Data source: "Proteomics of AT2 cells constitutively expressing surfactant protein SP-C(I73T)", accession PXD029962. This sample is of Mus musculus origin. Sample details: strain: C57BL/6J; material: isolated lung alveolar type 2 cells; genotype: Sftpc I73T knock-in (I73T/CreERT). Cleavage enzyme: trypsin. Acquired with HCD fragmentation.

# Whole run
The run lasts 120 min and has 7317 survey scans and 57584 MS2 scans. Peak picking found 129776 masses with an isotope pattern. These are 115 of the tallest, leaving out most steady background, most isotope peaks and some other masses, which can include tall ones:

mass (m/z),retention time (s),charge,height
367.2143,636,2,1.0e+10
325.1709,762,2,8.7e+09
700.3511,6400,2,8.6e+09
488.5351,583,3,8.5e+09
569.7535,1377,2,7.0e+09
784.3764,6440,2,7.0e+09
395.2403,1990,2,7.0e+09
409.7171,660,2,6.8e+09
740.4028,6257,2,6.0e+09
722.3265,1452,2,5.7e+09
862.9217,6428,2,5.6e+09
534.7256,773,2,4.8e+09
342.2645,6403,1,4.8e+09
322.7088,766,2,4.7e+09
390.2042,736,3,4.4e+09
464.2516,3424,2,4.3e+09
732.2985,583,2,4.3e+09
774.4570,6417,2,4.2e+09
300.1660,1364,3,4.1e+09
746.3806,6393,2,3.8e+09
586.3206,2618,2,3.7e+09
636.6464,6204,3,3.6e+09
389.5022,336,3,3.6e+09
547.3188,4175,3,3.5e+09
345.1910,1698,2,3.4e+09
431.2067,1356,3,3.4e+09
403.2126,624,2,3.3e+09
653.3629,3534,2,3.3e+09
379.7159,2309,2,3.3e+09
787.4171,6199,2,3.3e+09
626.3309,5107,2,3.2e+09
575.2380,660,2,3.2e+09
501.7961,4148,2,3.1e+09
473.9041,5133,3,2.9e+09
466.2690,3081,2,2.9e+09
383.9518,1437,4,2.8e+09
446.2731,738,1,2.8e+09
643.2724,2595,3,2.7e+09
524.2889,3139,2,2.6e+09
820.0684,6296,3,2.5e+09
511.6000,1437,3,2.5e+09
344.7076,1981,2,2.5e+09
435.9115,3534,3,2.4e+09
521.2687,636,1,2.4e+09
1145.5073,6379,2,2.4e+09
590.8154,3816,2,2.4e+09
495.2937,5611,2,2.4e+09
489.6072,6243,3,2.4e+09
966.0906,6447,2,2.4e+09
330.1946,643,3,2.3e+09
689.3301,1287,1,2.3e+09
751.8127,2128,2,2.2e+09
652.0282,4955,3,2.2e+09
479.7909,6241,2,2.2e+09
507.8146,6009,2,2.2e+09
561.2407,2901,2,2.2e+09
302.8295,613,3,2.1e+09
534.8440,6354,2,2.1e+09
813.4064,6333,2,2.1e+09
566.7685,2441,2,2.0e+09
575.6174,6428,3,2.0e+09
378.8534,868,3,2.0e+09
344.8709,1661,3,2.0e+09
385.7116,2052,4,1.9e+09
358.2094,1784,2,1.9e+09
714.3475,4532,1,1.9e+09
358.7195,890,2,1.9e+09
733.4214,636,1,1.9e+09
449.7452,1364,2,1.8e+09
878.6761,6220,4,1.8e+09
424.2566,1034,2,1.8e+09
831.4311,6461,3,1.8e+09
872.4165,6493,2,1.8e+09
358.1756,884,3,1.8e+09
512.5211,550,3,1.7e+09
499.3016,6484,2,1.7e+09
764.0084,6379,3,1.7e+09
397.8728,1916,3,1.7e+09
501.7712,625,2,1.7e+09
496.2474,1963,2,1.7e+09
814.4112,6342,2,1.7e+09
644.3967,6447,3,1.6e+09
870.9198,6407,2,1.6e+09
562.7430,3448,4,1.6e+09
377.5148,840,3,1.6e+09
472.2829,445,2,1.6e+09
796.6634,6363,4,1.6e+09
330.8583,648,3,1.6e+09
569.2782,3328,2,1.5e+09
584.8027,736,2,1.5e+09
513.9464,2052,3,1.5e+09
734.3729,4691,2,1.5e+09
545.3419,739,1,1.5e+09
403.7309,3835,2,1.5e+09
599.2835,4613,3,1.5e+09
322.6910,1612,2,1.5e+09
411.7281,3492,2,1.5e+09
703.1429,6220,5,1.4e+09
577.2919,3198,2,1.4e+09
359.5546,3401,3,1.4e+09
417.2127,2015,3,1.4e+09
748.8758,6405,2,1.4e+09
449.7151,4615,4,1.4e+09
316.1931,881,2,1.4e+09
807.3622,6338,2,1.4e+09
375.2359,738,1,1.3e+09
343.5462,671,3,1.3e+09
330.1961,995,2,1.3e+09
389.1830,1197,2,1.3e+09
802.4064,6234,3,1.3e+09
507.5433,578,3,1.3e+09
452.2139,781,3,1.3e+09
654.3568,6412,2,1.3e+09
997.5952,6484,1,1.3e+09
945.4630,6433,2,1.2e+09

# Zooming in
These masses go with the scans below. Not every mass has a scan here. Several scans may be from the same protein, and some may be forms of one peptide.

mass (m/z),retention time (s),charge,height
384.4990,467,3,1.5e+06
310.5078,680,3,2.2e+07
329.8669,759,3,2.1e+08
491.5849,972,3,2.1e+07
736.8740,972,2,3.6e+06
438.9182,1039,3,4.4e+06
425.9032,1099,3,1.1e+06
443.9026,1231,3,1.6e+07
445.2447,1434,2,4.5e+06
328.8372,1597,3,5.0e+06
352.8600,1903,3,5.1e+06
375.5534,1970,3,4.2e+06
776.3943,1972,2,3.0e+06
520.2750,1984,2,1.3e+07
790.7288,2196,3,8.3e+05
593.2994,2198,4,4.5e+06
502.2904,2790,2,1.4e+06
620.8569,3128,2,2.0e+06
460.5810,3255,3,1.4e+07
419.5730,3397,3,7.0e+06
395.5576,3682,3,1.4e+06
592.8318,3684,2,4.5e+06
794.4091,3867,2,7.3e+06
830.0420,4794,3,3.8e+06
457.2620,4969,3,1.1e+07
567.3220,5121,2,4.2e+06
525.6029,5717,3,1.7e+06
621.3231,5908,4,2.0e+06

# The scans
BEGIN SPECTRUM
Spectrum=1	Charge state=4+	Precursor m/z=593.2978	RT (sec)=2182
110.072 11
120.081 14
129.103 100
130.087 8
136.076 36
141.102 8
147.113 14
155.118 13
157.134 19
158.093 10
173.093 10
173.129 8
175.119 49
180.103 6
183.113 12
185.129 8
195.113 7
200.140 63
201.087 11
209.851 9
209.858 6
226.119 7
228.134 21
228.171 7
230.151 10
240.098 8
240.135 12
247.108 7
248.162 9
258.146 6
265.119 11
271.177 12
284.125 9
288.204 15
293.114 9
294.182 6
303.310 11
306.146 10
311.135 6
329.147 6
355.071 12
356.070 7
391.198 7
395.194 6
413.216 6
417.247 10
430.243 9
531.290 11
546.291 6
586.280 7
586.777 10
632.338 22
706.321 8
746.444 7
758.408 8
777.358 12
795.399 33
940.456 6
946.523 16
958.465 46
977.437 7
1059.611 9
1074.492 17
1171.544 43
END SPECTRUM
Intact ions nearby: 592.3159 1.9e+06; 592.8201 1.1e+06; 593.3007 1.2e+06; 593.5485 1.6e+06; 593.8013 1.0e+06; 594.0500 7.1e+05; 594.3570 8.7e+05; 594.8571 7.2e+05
What each peak is: 157.134 (a2), 158.093 (y1-NH3), 175.119 (y1), 185.129 (b2), 271.177 (y2-NH3), 288.204 (y2), 311.135 (int(EQA-H2O)), 329.147 (int(EQA)), 395.194 (int(PPAE)), 417.247 (y3), 546.291 (y4), 586.280 (y10(2+)), 706.321 (y5), 777.358 (y6), 977.437 (y8), 1074.492 (y9), 1171.544 (y10)
Leading candidate: LAEKEQAEATKPPAEAC(cam)EELR
Probability correct: 99%
Lower-ranked matches: n/a
Protein: Ankycorbin (Rai14, Q9EP71)

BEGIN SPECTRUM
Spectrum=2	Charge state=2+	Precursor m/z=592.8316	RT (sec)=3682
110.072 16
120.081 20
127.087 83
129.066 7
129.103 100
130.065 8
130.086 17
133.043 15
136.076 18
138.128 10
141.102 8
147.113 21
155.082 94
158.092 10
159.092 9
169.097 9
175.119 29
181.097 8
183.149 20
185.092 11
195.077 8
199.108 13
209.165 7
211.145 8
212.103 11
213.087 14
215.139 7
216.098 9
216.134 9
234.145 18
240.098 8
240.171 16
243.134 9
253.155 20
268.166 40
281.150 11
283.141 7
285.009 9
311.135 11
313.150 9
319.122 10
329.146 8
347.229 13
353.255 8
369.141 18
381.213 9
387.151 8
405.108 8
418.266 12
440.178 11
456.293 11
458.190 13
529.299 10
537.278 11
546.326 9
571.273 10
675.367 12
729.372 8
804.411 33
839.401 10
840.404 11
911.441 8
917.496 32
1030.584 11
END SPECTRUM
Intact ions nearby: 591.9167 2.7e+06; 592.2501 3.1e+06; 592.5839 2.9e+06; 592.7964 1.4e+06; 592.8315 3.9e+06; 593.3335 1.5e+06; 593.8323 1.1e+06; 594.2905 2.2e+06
What each peak is: 127.087 (a2), 129.103 (y1-H2O), 130.086 (y1-NH3), 147.113 (y1), 155.082 (b2), 183.149 (int(PL-CO)), 211.145 (int(PL)), 215.139 (int(LE-CO)), 216.134 (y2-H2O), 234.145 (y2), 240.171 (a3), 243.134 (int(LE)), 268.166 (b3), 311.135 (int(EQA-H2O)), 329.146 (int(EQA)), 347.229 (y3), 369.141 (int(EEQ-H2O)), 387.151 (int(EEQ)), 418.266 (y4), 458.190 (int(EEQA)), 529.299 (y5-NH3), 546.326 (y5), 675.367 (y6), 804.411 (y7), 917.496 (y8), 1030.584 (y9)
Leading candidate: GPLLEEQALSK
Probability correct: 99%
Lower-ranked matches: n/a
Protein: Protein FAM98B (Fam98b, Q80VD1)

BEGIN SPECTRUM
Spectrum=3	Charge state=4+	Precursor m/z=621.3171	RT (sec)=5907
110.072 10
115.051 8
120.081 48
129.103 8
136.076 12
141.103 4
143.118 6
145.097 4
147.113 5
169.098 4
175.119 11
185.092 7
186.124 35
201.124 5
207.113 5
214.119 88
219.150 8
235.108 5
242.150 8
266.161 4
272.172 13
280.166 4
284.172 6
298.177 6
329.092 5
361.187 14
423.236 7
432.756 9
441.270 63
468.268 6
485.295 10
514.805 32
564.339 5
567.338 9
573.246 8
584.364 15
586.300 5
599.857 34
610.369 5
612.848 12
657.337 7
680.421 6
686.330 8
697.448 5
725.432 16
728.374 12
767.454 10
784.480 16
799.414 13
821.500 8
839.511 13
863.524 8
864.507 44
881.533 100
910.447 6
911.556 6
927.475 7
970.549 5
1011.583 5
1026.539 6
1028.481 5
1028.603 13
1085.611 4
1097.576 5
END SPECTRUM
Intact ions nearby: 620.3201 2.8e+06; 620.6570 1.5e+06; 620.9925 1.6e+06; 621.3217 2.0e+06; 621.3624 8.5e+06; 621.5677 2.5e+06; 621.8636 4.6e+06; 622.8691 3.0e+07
What each peak is: 110.072 (immonium H), 129.103 (y1-H2O), 136.076 (immonium Y), 145.097 (a2), 147.113 (y1), 207.113 (y3(2+)), 266.161 (y2-H2O), 284.172 (y2), 423.236 (b4), 573.246 (y4), 586.300 (b5), 657.337 (b6), 686.330 (y5), 728.374 (b7), 799.414 (b8), 910.447 (b9-NH3), 927.475 (b9), 1026.539 (y8), 1097.576 (y9)
Leading candidate: TALHYAAAQGC(cam)LQAVQLLC(cam)EHK
Probability correct: 90%
Lower-ranked matches: n/a
Protein: Ankycorbin (Rai14, Q9EP71)

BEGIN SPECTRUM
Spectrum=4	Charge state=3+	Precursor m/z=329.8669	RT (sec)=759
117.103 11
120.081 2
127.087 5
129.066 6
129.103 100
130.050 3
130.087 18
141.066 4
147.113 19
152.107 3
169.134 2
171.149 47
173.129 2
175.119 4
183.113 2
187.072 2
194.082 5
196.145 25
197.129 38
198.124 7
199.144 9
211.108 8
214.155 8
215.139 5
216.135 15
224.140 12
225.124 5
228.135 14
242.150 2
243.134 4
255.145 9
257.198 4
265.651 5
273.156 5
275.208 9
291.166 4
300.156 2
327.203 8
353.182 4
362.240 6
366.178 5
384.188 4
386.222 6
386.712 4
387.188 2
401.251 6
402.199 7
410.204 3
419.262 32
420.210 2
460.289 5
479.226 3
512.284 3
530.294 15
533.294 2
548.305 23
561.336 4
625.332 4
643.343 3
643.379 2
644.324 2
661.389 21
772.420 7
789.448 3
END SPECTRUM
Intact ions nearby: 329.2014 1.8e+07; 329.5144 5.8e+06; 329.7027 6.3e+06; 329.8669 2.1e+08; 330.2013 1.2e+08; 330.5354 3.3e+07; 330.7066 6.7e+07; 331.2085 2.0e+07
What each peak is: 129.103 (y1-H2O), 130.087 (y1-NH3), 147.113 (y1), 171.149 (a2), 199.144 (b2), 255.145 (int(GSK-H2O)), 257.198 (y2-H2O), 265.651 (y5-H2O(2+)), 273.156 (int(GSK)), 275.208 (y2), 300.156 (int(LEG)), 327.203 (b3), 362.240 (y3), 386.222 (y7-H2O(2+)), 386.712 (y7-NH3(2+)), 387.188 (int(LEGS)), 401.251 (y4-H2O), 402.199 (int(EGSK)), 419.262 (y4), 530.294 (y5-H2O), 548.305 (y5), 643.379 (y6-H2O), 661.389 (y6), 772.420 (y7-NH3), 789.448 (y7)
Leading candidate: VVQLEGSKK
Probability correct: 99%
Lower-ranked matches: n/a
Protein: 6-phosphogluconate dehydrogenase, decarboxylating (Pgd, Q9DCD0)

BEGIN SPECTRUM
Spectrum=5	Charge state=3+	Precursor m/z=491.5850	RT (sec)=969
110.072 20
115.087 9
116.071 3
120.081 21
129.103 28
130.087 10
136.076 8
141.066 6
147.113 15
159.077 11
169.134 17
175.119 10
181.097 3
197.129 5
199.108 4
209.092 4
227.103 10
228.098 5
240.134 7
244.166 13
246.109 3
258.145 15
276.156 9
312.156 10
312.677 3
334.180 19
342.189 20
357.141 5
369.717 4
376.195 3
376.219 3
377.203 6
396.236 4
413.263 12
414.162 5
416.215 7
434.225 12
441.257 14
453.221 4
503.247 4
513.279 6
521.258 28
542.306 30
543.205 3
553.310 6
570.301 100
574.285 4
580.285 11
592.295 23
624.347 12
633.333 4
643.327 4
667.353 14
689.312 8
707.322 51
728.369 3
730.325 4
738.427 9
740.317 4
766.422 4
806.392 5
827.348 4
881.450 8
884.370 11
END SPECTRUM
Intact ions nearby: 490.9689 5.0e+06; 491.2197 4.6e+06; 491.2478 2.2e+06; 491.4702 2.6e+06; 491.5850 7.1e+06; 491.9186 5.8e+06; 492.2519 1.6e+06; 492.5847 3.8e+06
What each peak is: 129.103 (y1-H2O), 130.087 (y1-NH3), 141.066 (int(AS-H2O)), 147.113 (y1), 159.077 (int(AS)), 169.134 (int(PV-CO)), 197.129 (int(PV)), 199.108 (int(EP-CO)), 209.092 (int(EP-H2O)), 227.103 (int(EP)), 228.098 (int(SGT-H2O)), 246.109 (int(SGT)), 258.145 (y2-H2O), 276.156 (y2), 312.156 (int(PVD)), 334.180 (b7(2+)), 342.189 (b4), 377.203 (y3), 413.263 (a5), 416.215 (y4-H2O), 434.225 (y4), 441.257 (b5), 503.247 (y5-H2O), 521.258 (y5), 542.306 (a6), 570.301 (b6), 574.285 (y6-H2O), 592.295 (y6), 667.353 (b7), 689.312 (y7-H2O), 707.322 (y7), 738.427 (a8), 766.422 (b8), 806.392 (y8), 881.450 (b9)
Leading candidate: GGARVEPVDASGTEK
Probability correct: 99%
Lower-ranked matches: n/a
Protein: 4-trimethylaminobutyraldehyde dehydrogenase (Aldh9a1, Q9JLJ2)

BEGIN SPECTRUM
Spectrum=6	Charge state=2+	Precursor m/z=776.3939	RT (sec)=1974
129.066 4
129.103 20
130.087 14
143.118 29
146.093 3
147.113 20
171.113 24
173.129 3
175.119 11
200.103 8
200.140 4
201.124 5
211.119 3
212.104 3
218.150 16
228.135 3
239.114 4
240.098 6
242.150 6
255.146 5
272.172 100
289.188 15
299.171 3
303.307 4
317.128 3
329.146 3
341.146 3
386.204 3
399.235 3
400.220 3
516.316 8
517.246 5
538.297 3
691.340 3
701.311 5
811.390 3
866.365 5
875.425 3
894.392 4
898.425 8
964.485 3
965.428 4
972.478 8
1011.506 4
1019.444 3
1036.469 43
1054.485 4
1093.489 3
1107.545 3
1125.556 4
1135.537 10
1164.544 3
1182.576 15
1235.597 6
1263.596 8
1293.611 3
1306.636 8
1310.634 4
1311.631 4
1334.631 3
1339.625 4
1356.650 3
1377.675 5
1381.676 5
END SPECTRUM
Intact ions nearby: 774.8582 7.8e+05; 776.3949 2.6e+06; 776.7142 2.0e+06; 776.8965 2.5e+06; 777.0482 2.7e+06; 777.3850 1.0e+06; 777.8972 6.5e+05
What each peak is: 129.103 (y1-H2O), 130.087 (y1-NH3), 143.118 (a2), 147.113 (y1), 171.113 (b2), 200.103 (int(AQ)), 200.140 (y2-H2O), 201.124 (y2-NH3), 218.150 (y2), 228.135 (int(NL)), 242.150 (b3), 289.188 (y3), 299.171 (int(VAQ)), 399.235 (y4-H2O), 400.220 (y4-NH3), 516.316 (y5), 691.340 (y14(2+)), 811.390 (y8), 898.425 (y9), 1011.506 (y10), 1019.444 (b11-NH3), 1036.469 (b11), 1107.545 (y11-H2O), 1125.556 (y11), 1135.537 (b12), 1182.576 (y12), 1235.597 (a13), 1263.596 (b13), 1293.611 (y13-NH3), 1306.636 (a14), 1310.634 (y13), 1311.631 (y13+i), 1334.631 (b14), 1381.676 (y14)
Leading candidate: AVAQGNLSSADVQAAK and a sodium ion in place of a proton (+21.982 Da), position not fixed by the fragments
Probability correct: 90%
Lower-ranked matches: n/a
Protein: Cytochrome b-c1 complex subunit 2, mitochondrial (Uqcrc2, Q9DB77)

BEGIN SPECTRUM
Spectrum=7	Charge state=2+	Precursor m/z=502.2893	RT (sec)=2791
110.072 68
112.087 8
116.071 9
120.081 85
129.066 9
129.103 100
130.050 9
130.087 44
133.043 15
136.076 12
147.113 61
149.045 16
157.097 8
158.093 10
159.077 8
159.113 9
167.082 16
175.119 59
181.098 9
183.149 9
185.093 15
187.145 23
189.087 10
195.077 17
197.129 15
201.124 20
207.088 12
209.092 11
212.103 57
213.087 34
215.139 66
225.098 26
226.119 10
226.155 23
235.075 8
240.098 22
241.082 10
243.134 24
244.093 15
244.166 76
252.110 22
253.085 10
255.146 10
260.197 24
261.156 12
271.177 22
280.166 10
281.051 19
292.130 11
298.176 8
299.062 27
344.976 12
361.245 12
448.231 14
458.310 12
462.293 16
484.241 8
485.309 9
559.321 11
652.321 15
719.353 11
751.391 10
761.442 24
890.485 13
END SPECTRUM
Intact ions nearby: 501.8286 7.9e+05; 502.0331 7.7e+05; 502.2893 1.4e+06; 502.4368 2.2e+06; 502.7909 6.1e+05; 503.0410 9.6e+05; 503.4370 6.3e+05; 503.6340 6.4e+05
What each peak is: 129.103 (y1-H2O), 130.087 (y1-NH3), 147.113 (y1), 215.139 (a2), 243.134 (b2), 260.197 (y2), 361.245 (y3), 462.293 (y4), 761.442 (y7), 890.485 (y8)
Leading candidate: IEGEITTLK
Probability correct: 99%
Lower-ranked matches: n/a
Protein: Forkhead-associated domain-containing protein 1 (Fhad1, A6PWD2)

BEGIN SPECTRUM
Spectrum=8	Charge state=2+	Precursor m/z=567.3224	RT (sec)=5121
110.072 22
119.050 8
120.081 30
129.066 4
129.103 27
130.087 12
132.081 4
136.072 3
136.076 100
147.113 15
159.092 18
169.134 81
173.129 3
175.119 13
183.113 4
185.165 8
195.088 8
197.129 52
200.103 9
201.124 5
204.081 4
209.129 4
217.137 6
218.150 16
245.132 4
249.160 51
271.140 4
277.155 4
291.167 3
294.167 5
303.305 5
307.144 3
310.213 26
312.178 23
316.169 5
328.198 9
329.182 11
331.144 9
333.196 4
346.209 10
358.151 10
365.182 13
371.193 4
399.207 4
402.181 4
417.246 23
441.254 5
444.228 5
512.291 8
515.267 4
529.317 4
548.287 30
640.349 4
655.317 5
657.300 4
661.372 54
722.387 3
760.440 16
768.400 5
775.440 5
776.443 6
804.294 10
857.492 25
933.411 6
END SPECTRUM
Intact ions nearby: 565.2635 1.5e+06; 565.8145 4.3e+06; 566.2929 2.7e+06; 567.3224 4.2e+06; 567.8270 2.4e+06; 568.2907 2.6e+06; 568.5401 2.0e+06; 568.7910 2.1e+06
What each peak is: 129.103 (y1-H2O), 130.087 (y1-NH3), 136.076 (immonium Y), 147.113 (y1), 169.134 (int(PV-CO)), 197.129 (int(PV)), 200.103 (int(AQ)), 201.124 (y2-NH3), 217.137 (int(LM-CO)), 218.150 (y2), 245.132 (int(LM)), 249.160 (a2), 271.140 (int(AQA)), 277.155 (b2), 310.213 (int(IPV)), 316.169 (int(LMA)), 328.198 (y3-H2O), 329.182 (y3-NH3), 331.144 (int(MAQ)), 346.209 (y3), 402.181 (int(MAQA)), 417.246 (y4), 441.254 (int(PVLM)), 444.228 (int(LMAQ)), 512.291 (int(PVLMA)), 548.287 (y5), 640.349 (int(PVLMAQ)), 661.372 (y6), 760.440 (y7), 857.492 (y8)
Leading candidate: YIPVLMAQAK
Probability correct: 99%
Lower-ranked matches: n/a
Protein: Intraflagellar transport protein 70B (Ift70b, Q9CY00) (or a close relative)

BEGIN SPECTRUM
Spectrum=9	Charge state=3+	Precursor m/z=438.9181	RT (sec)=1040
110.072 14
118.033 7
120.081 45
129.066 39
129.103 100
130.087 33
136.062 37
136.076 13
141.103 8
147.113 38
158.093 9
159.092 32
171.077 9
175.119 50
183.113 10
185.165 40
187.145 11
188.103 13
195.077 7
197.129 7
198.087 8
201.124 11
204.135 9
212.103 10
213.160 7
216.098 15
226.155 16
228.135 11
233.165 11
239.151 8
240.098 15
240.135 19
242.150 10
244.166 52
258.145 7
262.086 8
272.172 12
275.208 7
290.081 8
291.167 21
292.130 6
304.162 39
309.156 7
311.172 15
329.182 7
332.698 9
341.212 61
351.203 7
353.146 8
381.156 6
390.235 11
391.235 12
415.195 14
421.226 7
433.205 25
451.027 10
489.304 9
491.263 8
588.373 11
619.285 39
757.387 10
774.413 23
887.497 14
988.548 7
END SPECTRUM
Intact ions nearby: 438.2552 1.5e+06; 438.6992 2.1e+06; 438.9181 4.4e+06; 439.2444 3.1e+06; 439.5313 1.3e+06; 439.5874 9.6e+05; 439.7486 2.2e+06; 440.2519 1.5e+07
What each peak is: 129.103 (y1-H2O), 130.087 (y1-NH3), 147.113 (y1), 185.165 (a2), 213.160 (b2), 258.145 (y4-NH3(2+)), 275.208 (y2), 757.387 (y6-NH3), 774.413 (y6), 887.497 (y7), 988.548 (y8)
Leading candidate: VLNTLNQQEKK
Probability correct: 99%
Lower-ranked matches: n/a
Protein: Golgi-specific brefeldin A-resistance guanine nucleotide exchange factor 1 (Gbf1, Q6DFZ1)

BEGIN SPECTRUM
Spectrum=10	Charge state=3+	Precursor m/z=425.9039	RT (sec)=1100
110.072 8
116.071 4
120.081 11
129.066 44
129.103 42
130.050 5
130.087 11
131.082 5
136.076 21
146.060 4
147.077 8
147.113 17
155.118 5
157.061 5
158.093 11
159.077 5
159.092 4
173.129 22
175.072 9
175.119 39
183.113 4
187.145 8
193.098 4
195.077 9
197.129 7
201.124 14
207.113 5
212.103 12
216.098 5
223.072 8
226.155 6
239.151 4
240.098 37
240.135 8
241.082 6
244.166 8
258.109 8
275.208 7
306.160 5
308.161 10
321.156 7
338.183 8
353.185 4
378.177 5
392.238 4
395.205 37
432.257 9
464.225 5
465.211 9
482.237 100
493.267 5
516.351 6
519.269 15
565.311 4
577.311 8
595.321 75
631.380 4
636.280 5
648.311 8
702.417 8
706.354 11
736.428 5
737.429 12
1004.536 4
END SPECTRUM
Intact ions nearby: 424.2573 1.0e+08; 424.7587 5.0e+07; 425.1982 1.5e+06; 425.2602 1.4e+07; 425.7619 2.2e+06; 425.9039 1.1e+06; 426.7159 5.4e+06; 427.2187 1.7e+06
What each peak is: 129.103 (y1-H2O), 130.087 (y1-NH3), 131.082 (a2), 147.113 (y1), 159.077 (b2), 244.166 (a3), 275.208 (y2), 516.351 (y4), 631.380 (y5), 702.417 (y6), 1004.536 (y9)
Leading candidate: ASLSSQADLQKK
Probability correct: 90%
Lower-ranked matches: n/a
Protein: Protein cordon-bleu (Cobl, Q5NBX1)

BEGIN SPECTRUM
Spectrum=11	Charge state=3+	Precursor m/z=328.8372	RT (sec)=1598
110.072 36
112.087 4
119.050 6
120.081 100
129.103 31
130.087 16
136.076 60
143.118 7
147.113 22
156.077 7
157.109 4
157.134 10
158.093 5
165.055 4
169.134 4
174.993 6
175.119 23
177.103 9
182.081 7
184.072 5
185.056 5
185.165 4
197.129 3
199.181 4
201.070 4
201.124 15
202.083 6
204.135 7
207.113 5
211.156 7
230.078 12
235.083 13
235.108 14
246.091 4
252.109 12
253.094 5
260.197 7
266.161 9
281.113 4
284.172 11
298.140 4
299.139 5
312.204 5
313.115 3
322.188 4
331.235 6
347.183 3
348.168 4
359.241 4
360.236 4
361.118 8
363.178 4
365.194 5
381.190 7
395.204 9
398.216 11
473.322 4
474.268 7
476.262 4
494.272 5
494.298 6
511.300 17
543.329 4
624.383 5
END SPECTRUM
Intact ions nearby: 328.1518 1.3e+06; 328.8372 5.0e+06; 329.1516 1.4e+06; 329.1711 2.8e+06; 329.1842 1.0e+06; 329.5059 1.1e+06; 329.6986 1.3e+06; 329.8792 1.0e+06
What each peak is: 110.072 (immonium H), 129.103 (y1-H2O), 130.087 (y1-NH3), 147.113 (y1), 246.091 (b2), 266.161 (y2-H2O), 284.172 (y2), 361.118 (b3), 365.194 (int(LNH)), 381.190 (y3-NH3), 398.216 (y3), 494.272 (y4-NH3), 511.300 (y4), 624.383 (y5)
Leading candidate: MNDILNHK
Probability correct: 99%
Lower-ranked matches: n/a
Protein: Bleomycin hydrolase (Blmh, Q8R016)

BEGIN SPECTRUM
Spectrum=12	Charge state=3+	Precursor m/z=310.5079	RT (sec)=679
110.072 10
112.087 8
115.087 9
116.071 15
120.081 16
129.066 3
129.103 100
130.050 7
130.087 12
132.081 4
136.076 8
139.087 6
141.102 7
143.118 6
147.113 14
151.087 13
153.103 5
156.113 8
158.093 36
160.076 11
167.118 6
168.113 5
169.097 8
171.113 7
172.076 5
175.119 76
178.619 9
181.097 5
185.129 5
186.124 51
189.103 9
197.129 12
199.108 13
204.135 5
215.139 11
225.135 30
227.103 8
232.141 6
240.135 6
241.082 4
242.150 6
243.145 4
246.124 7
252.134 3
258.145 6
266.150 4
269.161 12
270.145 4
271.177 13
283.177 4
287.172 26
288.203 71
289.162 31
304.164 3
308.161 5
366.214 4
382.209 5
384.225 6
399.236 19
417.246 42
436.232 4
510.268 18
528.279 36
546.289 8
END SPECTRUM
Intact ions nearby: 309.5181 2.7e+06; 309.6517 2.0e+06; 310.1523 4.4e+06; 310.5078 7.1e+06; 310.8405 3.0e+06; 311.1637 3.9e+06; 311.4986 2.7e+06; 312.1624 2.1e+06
What each peak is: 112.087 (immonium R-NH3), 158.093 (y1-NH3), 168.113 (b2-H2O), 169.097 (b2-NH3), 171.113 (int(TP-CO)), 175.119 (y1), 181.097 (int(TP-H2O)), 186.124 (b2), 199.108 (int(TP)), 227.103 (int(PE)), 269.161 (b3-H2O), 270.145 (b3-NH3), 271.177 (y2-NH3), 287.172 (b3), 288.203 (y2), 366.214 (b4-H2O), 384.225 (b4), 399.236 (y3-H2O), 417.246 (y3), 528.279 (y4-H2O), 546.289 (y4)
Leading candidate: GKTPEEIR
Probability correct: 99%
Lower-ranked matches: n/a
Protein: S-phase kinase-associated protein 1 (Skp1, Q9WTX5)

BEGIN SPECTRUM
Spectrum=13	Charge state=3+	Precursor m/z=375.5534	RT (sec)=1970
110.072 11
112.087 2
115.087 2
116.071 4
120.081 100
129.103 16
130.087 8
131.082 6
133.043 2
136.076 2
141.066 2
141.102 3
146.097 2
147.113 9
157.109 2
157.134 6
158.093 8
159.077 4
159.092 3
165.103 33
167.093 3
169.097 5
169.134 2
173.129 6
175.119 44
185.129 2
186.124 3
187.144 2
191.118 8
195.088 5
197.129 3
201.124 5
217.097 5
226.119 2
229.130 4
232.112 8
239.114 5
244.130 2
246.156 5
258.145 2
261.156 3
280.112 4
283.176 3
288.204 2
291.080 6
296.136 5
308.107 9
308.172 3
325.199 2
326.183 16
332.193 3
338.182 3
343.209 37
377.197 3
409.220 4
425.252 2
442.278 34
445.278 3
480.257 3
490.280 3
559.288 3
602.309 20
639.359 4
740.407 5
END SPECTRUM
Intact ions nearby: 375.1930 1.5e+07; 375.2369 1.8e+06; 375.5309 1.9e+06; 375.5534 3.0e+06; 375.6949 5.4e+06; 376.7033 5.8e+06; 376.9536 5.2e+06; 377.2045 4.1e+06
What each peak is: 110.072 (immonium H), 129.103 (y1-H2O), 130.087 (y1-NH3), 131.082 (y2(2+)), 147.113 (y1), 173.129 (a2), 201.124 (b2), 244.130 (y2-NH3), 261.156 (y2), 332.193 (y3), 445.278 (y4), 639.359 (y6), 740.407 (y7)
Leading candidate: ISALTGHLANK
Probability correct: 90%
Lower-ranked matches: n/a
Protein: Ankycorbin (Rai14, Q9EP71)

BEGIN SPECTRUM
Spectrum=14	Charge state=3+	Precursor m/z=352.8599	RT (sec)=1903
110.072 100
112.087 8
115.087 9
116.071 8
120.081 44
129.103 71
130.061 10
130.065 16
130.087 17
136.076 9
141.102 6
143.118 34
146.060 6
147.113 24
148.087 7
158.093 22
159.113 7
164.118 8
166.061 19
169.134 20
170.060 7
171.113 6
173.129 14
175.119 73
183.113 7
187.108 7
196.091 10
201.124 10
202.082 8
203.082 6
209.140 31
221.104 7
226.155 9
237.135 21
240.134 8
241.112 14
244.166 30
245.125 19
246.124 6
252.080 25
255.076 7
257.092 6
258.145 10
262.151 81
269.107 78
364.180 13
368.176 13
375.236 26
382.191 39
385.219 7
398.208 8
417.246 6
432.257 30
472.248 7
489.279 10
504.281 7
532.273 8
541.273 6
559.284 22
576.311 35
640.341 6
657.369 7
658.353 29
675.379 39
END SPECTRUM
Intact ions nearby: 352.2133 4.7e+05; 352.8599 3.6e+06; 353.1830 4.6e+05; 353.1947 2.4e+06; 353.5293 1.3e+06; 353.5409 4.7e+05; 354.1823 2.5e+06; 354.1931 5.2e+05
What each peak is: 110.072 (immonium H), 112.087 (immonium R-NH3), 158.093 (y1-NH3), 159.113 (int(VS-CO)), 173.129 (int(LS-CO)), 175.119 (y1), 183.113 (int(LS-H2O)), 187.108 (int(VS)), 201.124 (int(LS)), 202.082 (int(SN)), 209.140 (int(HV-CO)), 237.135 (int(HV)), 241.112 (int(MH-CO)), 245.125 (y2-NH3), 262.151 (y2), 269.107 (int(MH)), 364.180 (b3-H2O), 368.176 (int(MHV)), 375.236 (y3), 382.191 (b3), 472.248 (y8(2+)), 489.279 (y4), 559.284 (y5-NH3), 576.311 (y5), 657.369 (y6-H2O), 658.353 (y6-NH3), 675.379 (y6)
Leading candidate: LMHVSNLSR
Probability correct: 99%
Lower-ranked matches: n/a
Protein: Ankycorbin (Rai14, Q9EP71)

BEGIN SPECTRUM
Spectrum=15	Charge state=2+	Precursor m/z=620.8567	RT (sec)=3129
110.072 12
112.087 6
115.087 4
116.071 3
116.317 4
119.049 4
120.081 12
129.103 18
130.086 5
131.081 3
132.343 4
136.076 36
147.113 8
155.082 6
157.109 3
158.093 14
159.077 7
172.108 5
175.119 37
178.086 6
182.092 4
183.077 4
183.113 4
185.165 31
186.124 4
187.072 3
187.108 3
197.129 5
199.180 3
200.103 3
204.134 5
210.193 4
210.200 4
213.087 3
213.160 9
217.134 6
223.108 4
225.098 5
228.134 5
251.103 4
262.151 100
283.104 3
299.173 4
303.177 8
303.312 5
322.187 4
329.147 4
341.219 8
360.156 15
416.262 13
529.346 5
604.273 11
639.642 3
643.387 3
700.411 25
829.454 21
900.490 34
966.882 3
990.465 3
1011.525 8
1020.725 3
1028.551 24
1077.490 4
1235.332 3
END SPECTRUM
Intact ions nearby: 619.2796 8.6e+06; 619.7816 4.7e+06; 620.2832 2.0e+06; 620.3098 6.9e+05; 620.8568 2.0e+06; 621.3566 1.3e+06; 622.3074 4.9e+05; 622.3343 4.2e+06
What each peak is: 112.087 (immonium R-NH3), 157.109 (y1-H2O), 158.093 (y1-NH3), 175.119 (y1), 185.165 (a2), 213.160 (b2), 299.173 (int(VQA)), 303.177 (y2), 329.147 (int(QAE)), 341.219 (b3), 416.262 (y3), 529.346 (y4), 643.387 (y5), 700.411 (y6), 829.454 (y7), 900.490 (y8), 1011.525 (y9-NH3), 1028.551 (y9)
Leading candidate: IVQAEGNILQR
Probability correct: 99%
Lower-ranked matches: n/a
Protein: Sodium- and chloride-dependent neutral and basic amino acid transporter B(0+) (Slc6a14, Q9JMA9)

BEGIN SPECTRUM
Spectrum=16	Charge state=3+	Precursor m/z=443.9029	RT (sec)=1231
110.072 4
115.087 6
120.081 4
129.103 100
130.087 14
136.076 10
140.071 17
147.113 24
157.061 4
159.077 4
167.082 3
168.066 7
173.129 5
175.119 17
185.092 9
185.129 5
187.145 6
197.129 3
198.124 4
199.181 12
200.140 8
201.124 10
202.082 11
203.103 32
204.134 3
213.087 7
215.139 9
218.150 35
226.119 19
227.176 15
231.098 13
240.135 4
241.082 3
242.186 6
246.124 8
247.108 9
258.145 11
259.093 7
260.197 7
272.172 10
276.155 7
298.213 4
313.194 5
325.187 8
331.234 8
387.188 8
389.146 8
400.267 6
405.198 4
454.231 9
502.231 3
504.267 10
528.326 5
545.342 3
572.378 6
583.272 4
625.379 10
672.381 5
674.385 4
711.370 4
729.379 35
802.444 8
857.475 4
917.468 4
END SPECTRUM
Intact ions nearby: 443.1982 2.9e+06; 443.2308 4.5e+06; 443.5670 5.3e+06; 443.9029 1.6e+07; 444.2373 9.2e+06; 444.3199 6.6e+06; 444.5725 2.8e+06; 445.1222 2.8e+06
What each peak is: 129.103 (y1-H2O), 130.087 (y1-NH3), 147.113 (y1), 203.103 (y3(2+)), 213.087 (b2-H2O), 231.098 (b2), 258.145 (y2-H2O), 276.155 (y2), 325.187 (int(PQV)), 387.188 (y3-H2O), 405.198 (y3), 454.231 (int(PQVE)), 504.267 (y4), 583.272 (int(PQVEE)), 711.370 (y6-H2O), 729.379 (y6), 857.475 (y7)
Leading candidate: TEELKPQVEEK
Probability correct: 99%
Lower-ranked matches: n/a
Protein: Ras GTPase-activating protein-binding protein 2 (G3bp2, P97379)

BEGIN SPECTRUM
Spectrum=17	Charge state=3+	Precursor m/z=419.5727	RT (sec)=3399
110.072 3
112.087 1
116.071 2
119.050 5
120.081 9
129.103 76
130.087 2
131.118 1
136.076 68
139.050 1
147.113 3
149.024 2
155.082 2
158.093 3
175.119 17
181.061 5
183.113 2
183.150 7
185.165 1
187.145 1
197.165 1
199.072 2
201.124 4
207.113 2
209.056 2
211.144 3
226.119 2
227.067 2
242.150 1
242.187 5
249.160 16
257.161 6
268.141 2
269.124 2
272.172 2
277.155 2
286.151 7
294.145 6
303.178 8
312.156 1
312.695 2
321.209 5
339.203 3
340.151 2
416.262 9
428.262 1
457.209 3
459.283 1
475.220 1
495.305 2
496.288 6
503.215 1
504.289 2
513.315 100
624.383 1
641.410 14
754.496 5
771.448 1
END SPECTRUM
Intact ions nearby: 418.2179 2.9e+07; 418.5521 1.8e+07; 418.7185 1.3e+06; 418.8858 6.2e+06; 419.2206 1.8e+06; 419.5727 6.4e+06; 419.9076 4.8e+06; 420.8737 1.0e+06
What each peak is: 112.087 (immonium R-NH3), 136.076 (immonium Y), 158.093 (y1-NH3), 175.119 (y1), 183.150 (int(PI-CO)), 199.072 (a2), 209.056 (b2-H2O), 211.144 (int(PI)), 227.067 (b2), 242.150 (int(IQ)), 242.187 (int(LK)), 249.160 (int(LY-CO)), 257.161 (y4(2+)), 277.155 (int(LY)), 286.151 (y2-NH3), 303.178 (y2), 312.156 (a3), 312.695 (y5-NH3(2+)), 321.209 (y5(2+)), 339.203 (int(PIQ)), 340.151 (b3), 416.262 (y3), 459.283 (y7(2+)), 475.220 (a4), 495.305 (y4-H2O), 496.288 (y4-NH3), 503.215 (b4), 513.315 (y4), 624.383 (y5-NH3), 641.410 (y5), 754.496 (y6)
Leading candidate: ED(-h2o)LYLKPIQR
Probability correct: 55%
Lower-ranked matches: E(-h2o)DLYLKPIQR (35%)
Protein: Elongation factor 2 (Eef2, P58252)

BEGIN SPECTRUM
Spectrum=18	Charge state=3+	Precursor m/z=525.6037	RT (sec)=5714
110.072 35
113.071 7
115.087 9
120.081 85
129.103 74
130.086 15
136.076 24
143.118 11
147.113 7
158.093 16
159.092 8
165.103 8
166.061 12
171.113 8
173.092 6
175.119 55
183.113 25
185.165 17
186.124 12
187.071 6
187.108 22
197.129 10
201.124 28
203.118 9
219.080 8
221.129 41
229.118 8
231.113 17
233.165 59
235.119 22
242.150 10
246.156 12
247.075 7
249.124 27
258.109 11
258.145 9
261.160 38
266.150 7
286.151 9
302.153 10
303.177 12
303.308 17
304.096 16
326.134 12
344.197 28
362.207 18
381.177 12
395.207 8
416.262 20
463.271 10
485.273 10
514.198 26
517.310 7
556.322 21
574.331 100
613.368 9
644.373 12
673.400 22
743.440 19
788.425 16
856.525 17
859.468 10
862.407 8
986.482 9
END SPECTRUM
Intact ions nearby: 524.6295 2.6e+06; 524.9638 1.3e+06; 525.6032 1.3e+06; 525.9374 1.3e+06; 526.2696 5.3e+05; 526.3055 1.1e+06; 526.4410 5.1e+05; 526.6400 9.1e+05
What each peak is: 158.093 (y1-NH3), 175.119 (y1), 201.124 (a2), 229.118 (b2), 242.150 (int(GLA)), 258.109 (int(AAD)), 258.145 (int(VGT)), 286.151 (y2-NH3), 302.153 (int(MGL)), 303.177 (y2), 304.096 (int(DMG)), 326.134 (b3-H2O), 416.262 (y3), 514.198 (b5-H2O), 517.310 (y4), 556.322 (y5-H2O), 574.331 (y5), 673.400 (y6), 788.425 (y7), 859.468 (y8)
Leading candidate: EVDMGLAADVGTLQR
Probability correct: 99%
Lower-ranked matches: n/a
Protein: Delta(3,5)-Delta(2,4)-dienoyl-CoA isomerase, mitochondrial (Ech1, O35459)

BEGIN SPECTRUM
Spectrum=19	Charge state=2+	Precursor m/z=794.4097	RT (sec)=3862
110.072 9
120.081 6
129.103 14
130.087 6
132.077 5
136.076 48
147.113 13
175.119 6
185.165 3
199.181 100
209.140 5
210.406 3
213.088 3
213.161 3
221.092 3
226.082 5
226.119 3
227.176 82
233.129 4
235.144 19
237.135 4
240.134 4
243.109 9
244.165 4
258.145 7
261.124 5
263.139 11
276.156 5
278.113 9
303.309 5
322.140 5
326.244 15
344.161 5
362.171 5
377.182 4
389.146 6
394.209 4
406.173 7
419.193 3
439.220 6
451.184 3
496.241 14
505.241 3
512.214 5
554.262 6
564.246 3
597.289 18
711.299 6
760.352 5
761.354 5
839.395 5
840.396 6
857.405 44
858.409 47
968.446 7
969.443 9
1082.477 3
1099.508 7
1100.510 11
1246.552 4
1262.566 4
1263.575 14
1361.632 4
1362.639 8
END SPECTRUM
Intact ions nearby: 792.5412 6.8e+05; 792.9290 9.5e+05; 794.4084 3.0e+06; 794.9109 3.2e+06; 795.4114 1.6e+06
What each peak is: 129.103 (y1-H2O), 130.087 (y1-NH3), 136.076 (immonium Y), 147.113 (y1), 185.165 (int(IV-CO)), 199.181 (a2), 213.161 (int(IV)), 221.092 (int(GY)), 226.119 (int(QP)), 227.176 (b2), 233.129 (int(PY-CO)), 235.144 (int(VY-CO)), 243.109 (int(NQ)), 258.145 (y2-H2O), 261.124 (int(PY)), 263.139 (int(VY)), 276.156 (y2), 278.113 (int(YN)), 322.140 (int(YTG)), 326.244 (b3), 344.161 (int(PYT-H2O)), 362.171 (int(PYT)), 377.182 (int(VYN)), 406.173 (int(YNQ)), 419.193 (int(PYTG)), 439.220 (y3), 451.184 (int(TGYE)), 496.241 (y4), 505.241 (int(VYNQ)), 597.289 (y5), 711.299 (int(PYTGYE)), 760.352 (y6), 839.395 (y7-H2O), 857.405 (y7), 858.409 (y7+i), 1082.477 (y9-NH3), 1099.508 (y9), 1262.566 (y10), 1361.632 (y11)
Leading candidate: IIVYNQPYTGYEK
Probability correct: 99%
Lower-ranked matches: n/a
Protein: Carboxypeptidase Q (Cpq, Q9WVJ3)

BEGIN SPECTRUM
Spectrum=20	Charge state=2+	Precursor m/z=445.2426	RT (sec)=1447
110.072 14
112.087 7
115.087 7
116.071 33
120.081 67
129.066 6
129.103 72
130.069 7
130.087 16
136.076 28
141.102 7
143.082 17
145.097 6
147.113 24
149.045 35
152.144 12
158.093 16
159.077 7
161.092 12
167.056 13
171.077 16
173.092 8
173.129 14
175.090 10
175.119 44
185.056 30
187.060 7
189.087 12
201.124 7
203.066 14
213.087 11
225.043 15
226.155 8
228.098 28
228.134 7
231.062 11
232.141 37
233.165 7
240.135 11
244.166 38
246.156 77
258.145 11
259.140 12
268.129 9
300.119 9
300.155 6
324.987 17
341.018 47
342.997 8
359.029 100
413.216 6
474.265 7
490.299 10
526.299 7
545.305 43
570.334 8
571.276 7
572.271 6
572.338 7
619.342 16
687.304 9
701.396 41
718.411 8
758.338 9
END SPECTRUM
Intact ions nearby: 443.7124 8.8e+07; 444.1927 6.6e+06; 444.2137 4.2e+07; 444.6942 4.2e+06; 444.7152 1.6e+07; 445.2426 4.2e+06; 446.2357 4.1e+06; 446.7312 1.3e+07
What each peak is: 112.087 (immonium R-NH3), 158.093 (y1-NH3), 161.092 (a2), 171.077 (b2-H2O), 175.119 (y1), 189.087 (b2), 228.098 (b3-H2O), 228.134 (int(GVA)), 240.135 (int(TGV-H2O)), 246.156 (y2), 258.145 (int(TGV)), 300.155 (int(ALD)), 474.265 (y4), 545.305 (y5), 701.396 (y7)
Leading candidate: STGVALDAR
Probability correct: 99%
Lower-ranked matches: n/a
Protein: Golgi-specific brefeldin A-resistance guanine nucleotide exchange factor 1 (Gbf1, Q6DFZ1)

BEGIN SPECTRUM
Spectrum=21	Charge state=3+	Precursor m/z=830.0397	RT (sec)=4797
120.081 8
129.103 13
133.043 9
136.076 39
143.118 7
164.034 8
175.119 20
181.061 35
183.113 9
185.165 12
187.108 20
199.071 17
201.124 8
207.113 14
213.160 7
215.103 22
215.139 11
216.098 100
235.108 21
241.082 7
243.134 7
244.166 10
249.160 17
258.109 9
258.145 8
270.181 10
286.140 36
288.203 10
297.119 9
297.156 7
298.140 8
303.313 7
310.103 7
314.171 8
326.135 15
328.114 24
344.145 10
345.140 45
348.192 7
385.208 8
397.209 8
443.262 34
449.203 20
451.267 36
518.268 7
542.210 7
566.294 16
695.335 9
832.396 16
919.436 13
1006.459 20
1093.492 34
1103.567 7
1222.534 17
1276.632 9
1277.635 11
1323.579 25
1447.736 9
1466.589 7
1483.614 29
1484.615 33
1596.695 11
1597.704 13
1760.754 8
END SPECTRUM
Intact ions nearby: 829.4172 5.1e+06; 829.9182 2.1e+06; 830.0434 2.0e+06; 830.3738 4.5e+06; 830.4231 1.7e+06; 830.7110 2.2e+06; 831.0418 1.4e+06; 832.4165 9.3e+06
What each peak is: 133.043 (immonium C(cam)), 136.076 (immonium Y), 175.119 (y1), 187.108 (int(VD-CO)), 199.071 (b2-NH3), 207.113 (int(AY-CO)), 215.103 (int(VD)), 216.098 (b2), 235.108 (int(AY)), 258.109 (int(QE)), 286.140 (int(DVA)), 288.203 (y2), 314.171 (int(VDV)), 326.135 (int(EVD-H2O)), 328.114 (b3-NH3), 344.145 (int(EVD)), 345.140 (b3), 348.192 (int(AYI)), 385.208 (int(VDVA)), 449.203 (int(DVAY)), 451.267 (y3), 542.210 (b5-NH3), 566.294 (y4), 695.335 (y5), 832.396 (y6), 919.436 (y7), 1006.459 (y8), 1093.492 (y9), 1222.534 (y10), 1323.579 (y11), 1466.589 (y12-NH3), 1483.614 (y12), 1484.615 (y12+i), 1596.695 (y13), 1597.704 (y13+i)
Leading candidate: SQEVDVAYIC(cam)TESSSHEDYIR
Probability correct: 99%
Lower-ranked matches: n/a
Protein: Biliverdin reductase A (Blvra, Q9CY64)

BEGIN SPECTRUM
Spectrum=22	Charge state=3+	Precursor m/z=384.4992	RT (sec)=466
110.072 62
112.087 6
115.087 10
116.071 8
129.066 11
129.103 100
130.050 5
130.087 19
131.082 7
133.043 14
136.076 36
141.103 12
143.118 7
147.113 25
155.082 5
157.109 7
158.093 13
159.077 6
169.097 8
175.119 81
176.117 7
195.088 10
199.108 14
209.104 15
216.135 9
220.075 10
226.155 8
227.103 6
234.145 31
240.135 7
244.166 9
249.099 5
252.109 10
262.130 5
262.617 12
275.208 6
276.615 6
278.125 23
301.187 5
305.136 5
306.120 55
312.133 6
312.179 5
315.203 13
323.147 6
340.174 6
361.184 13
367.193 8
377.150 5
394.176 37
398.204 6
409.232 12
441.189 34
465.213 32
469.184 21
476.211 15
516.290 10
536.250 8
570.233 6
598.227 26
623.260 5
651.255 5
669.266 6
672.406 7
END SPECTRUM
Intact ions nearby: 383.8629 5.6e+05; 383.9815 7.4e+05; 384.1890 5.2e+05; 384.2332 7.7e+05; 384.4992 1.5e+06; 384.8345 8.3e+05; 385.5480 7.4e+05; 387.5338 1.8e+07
What each peak is: 110.072 (immonium H), 129.103 (y1-H2O), 130.087 (y1-NH3), 133.043 (immonium C(cam)), 136.076 (immonium Y), 147.113 (y1), 159.077 (a2), 216.135 (y2-H2O), 234.145 (y2), 306.120 (b3-H2O), 377.150 (y3-NH3), 394.176 (y3), 465.213 (y4), 469.184 (b4-H2O), 536.250 (y5), 598.227 (b5-H2O), 669.266 (b6-H2O)
Leading candidate: EGHYEAAC(cam)SK
Probability correct: 99%
Lower-ranked matches: n/a
Protein: Intraflagellar transport protein 70B (Ift70b, Q9CY00) (or a close relative)

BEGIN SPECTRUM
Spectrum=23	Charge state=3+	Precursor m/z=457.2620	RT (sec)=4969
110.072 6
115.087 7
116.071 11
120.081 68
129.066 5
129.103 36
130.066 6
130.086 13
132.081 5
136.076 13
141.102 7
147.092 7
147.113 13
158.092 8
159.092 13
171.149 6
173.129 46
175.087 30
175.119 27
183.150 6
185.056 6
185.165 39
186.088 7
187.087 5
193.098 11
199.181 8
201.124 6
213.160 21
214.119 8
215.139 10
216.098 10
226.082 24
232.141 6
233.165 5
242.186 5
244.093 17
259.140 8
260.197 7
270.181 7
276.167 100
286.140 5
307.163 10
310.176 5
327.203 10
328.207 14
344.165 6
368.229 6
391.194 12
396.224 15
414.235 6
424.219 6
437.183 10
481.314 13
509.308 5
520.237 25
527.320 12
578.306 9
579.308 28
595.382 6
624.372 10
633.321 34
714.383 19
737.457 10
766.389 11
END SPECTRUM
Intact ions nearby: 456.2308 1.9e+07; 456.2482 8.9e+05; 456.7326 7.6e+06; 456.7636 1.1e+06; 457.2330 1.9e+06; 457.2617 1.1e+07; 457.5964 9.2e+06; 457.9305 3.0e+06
What each peak is: 158.092 (y1-NH3), 175.119 (y1), 242.186 (b2), 259.140 (y2-NH3), 276.167 (y2), 286.140 (int(LGD)), 391.194 (y3), 414.235 (int(KLGD)), 509.308 (b5-H2O), 520.237 (y4), 527.320 (b5), 624.372 (b6), 633.321 (y5), 737.457 (b7)
Leading candidate: IKLGDPLLEDTR
Probability correct: 99%
Lower-ranked matches: n/a
Protein: 4-trimethylaminobutyraldehyde dehydrogenase (Aldh9a1, Q9JLJ2)

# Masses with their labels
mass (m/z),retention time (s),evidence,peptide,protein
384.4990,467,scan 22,EGHYEAAC(cam)SK,Ift70b (or a close relative)
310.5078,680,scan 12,GKTPEEIR,Skp1
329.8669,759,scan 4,VVQLEGSKK,Pgd
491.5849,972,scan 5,GGARVEPVDASGTEK,Aldh9a1
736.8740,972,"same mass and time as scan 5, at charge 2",GGARVEPVDASGTEK,Aldh9a1
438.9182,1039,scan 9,VLNTLNQQEKK,Gbf1
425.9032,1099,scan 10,ASLSSQADLQKK,Cobl
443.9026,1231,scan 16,TEELKPQVEEK,G3bp2
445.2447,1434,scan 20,STGVALDAR,Gbf1
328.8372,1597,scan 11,MNDILNHK,Blmh
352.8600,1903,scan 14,LMHVSNLSR,Rai14
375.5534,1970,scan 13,ISALTGHLANK,Rai14
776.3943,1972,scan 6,"AVAQGNLSSADVQAAK plus a sodium ion in place of a proton (+21.982 Da), site not determined",Uqcrc2
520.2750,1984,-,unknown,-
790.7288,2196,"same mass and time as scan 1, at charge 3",LAEKEQAEATKPPAEAC(cam)EELR,Rai14
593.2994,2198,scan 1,LAEKEQAEATKPPAEAC(cam)EELR,Rai14
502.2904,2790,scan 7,IEGEITTLK,Fhad1
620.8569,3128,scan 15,IVQAEGNILQR,Slc6a14
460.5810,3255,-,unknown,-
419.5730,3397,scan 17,ED(-h2o)LYLKPIQR (site uncertain),Eef2
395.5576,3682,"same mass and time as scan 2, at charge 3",GPLLEEQALSK,Fam98b
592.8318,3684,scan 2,GPLLEEQALSK,Fam98b
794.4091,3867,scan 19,IIVYNQPYTGYEK,Cpq
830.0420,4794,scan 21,SQEVDVAYIC(cam)TESSSHEDYIR,Blvra
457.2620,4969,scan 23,IKLGDPLLEDTR,Aldh9a1
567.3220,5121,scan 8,YIPVLMAQAK,Ift70b (or a close relative)
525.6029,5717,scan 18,EVDMGLAADVGTLQR,Ech1
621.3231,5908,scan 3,TALHYAAAQGC(cam)LQAVQLLC(cam)EHK,Rai14

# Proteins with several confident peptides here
- Scans 1, 3, 13 and 14: 4 peptides of Ankycorbin (Rai14, Q9EP71). These scans cover residues 121-142, 560-580, 683-691 and 750-760 of its 979 residues.
- Scans 5 and 23: 2 peptides of 4-trimethylaminobutyraldehyde dehydrogenase (Aldh9a1, Q9JLJ2). These scans cover residues 16-30 and 315-326 of its 494 residues.
- Scans 8 and 22: 2 peptides of Intraflagellar transport protein 70B (Ift70b, Q9CY00). These scans cover residues 166-175 and 422-431 of its 664 residues. Each could also come from a close relative.
- Scans 9 and 20: 2 peptides of Golgi-specific brefeldin A-resistance guanine nucleotide exchange factor 1 (Gbf1, Q6DFZ1). These scans cover residues 596-606 and 634-642 of its 1861 residues.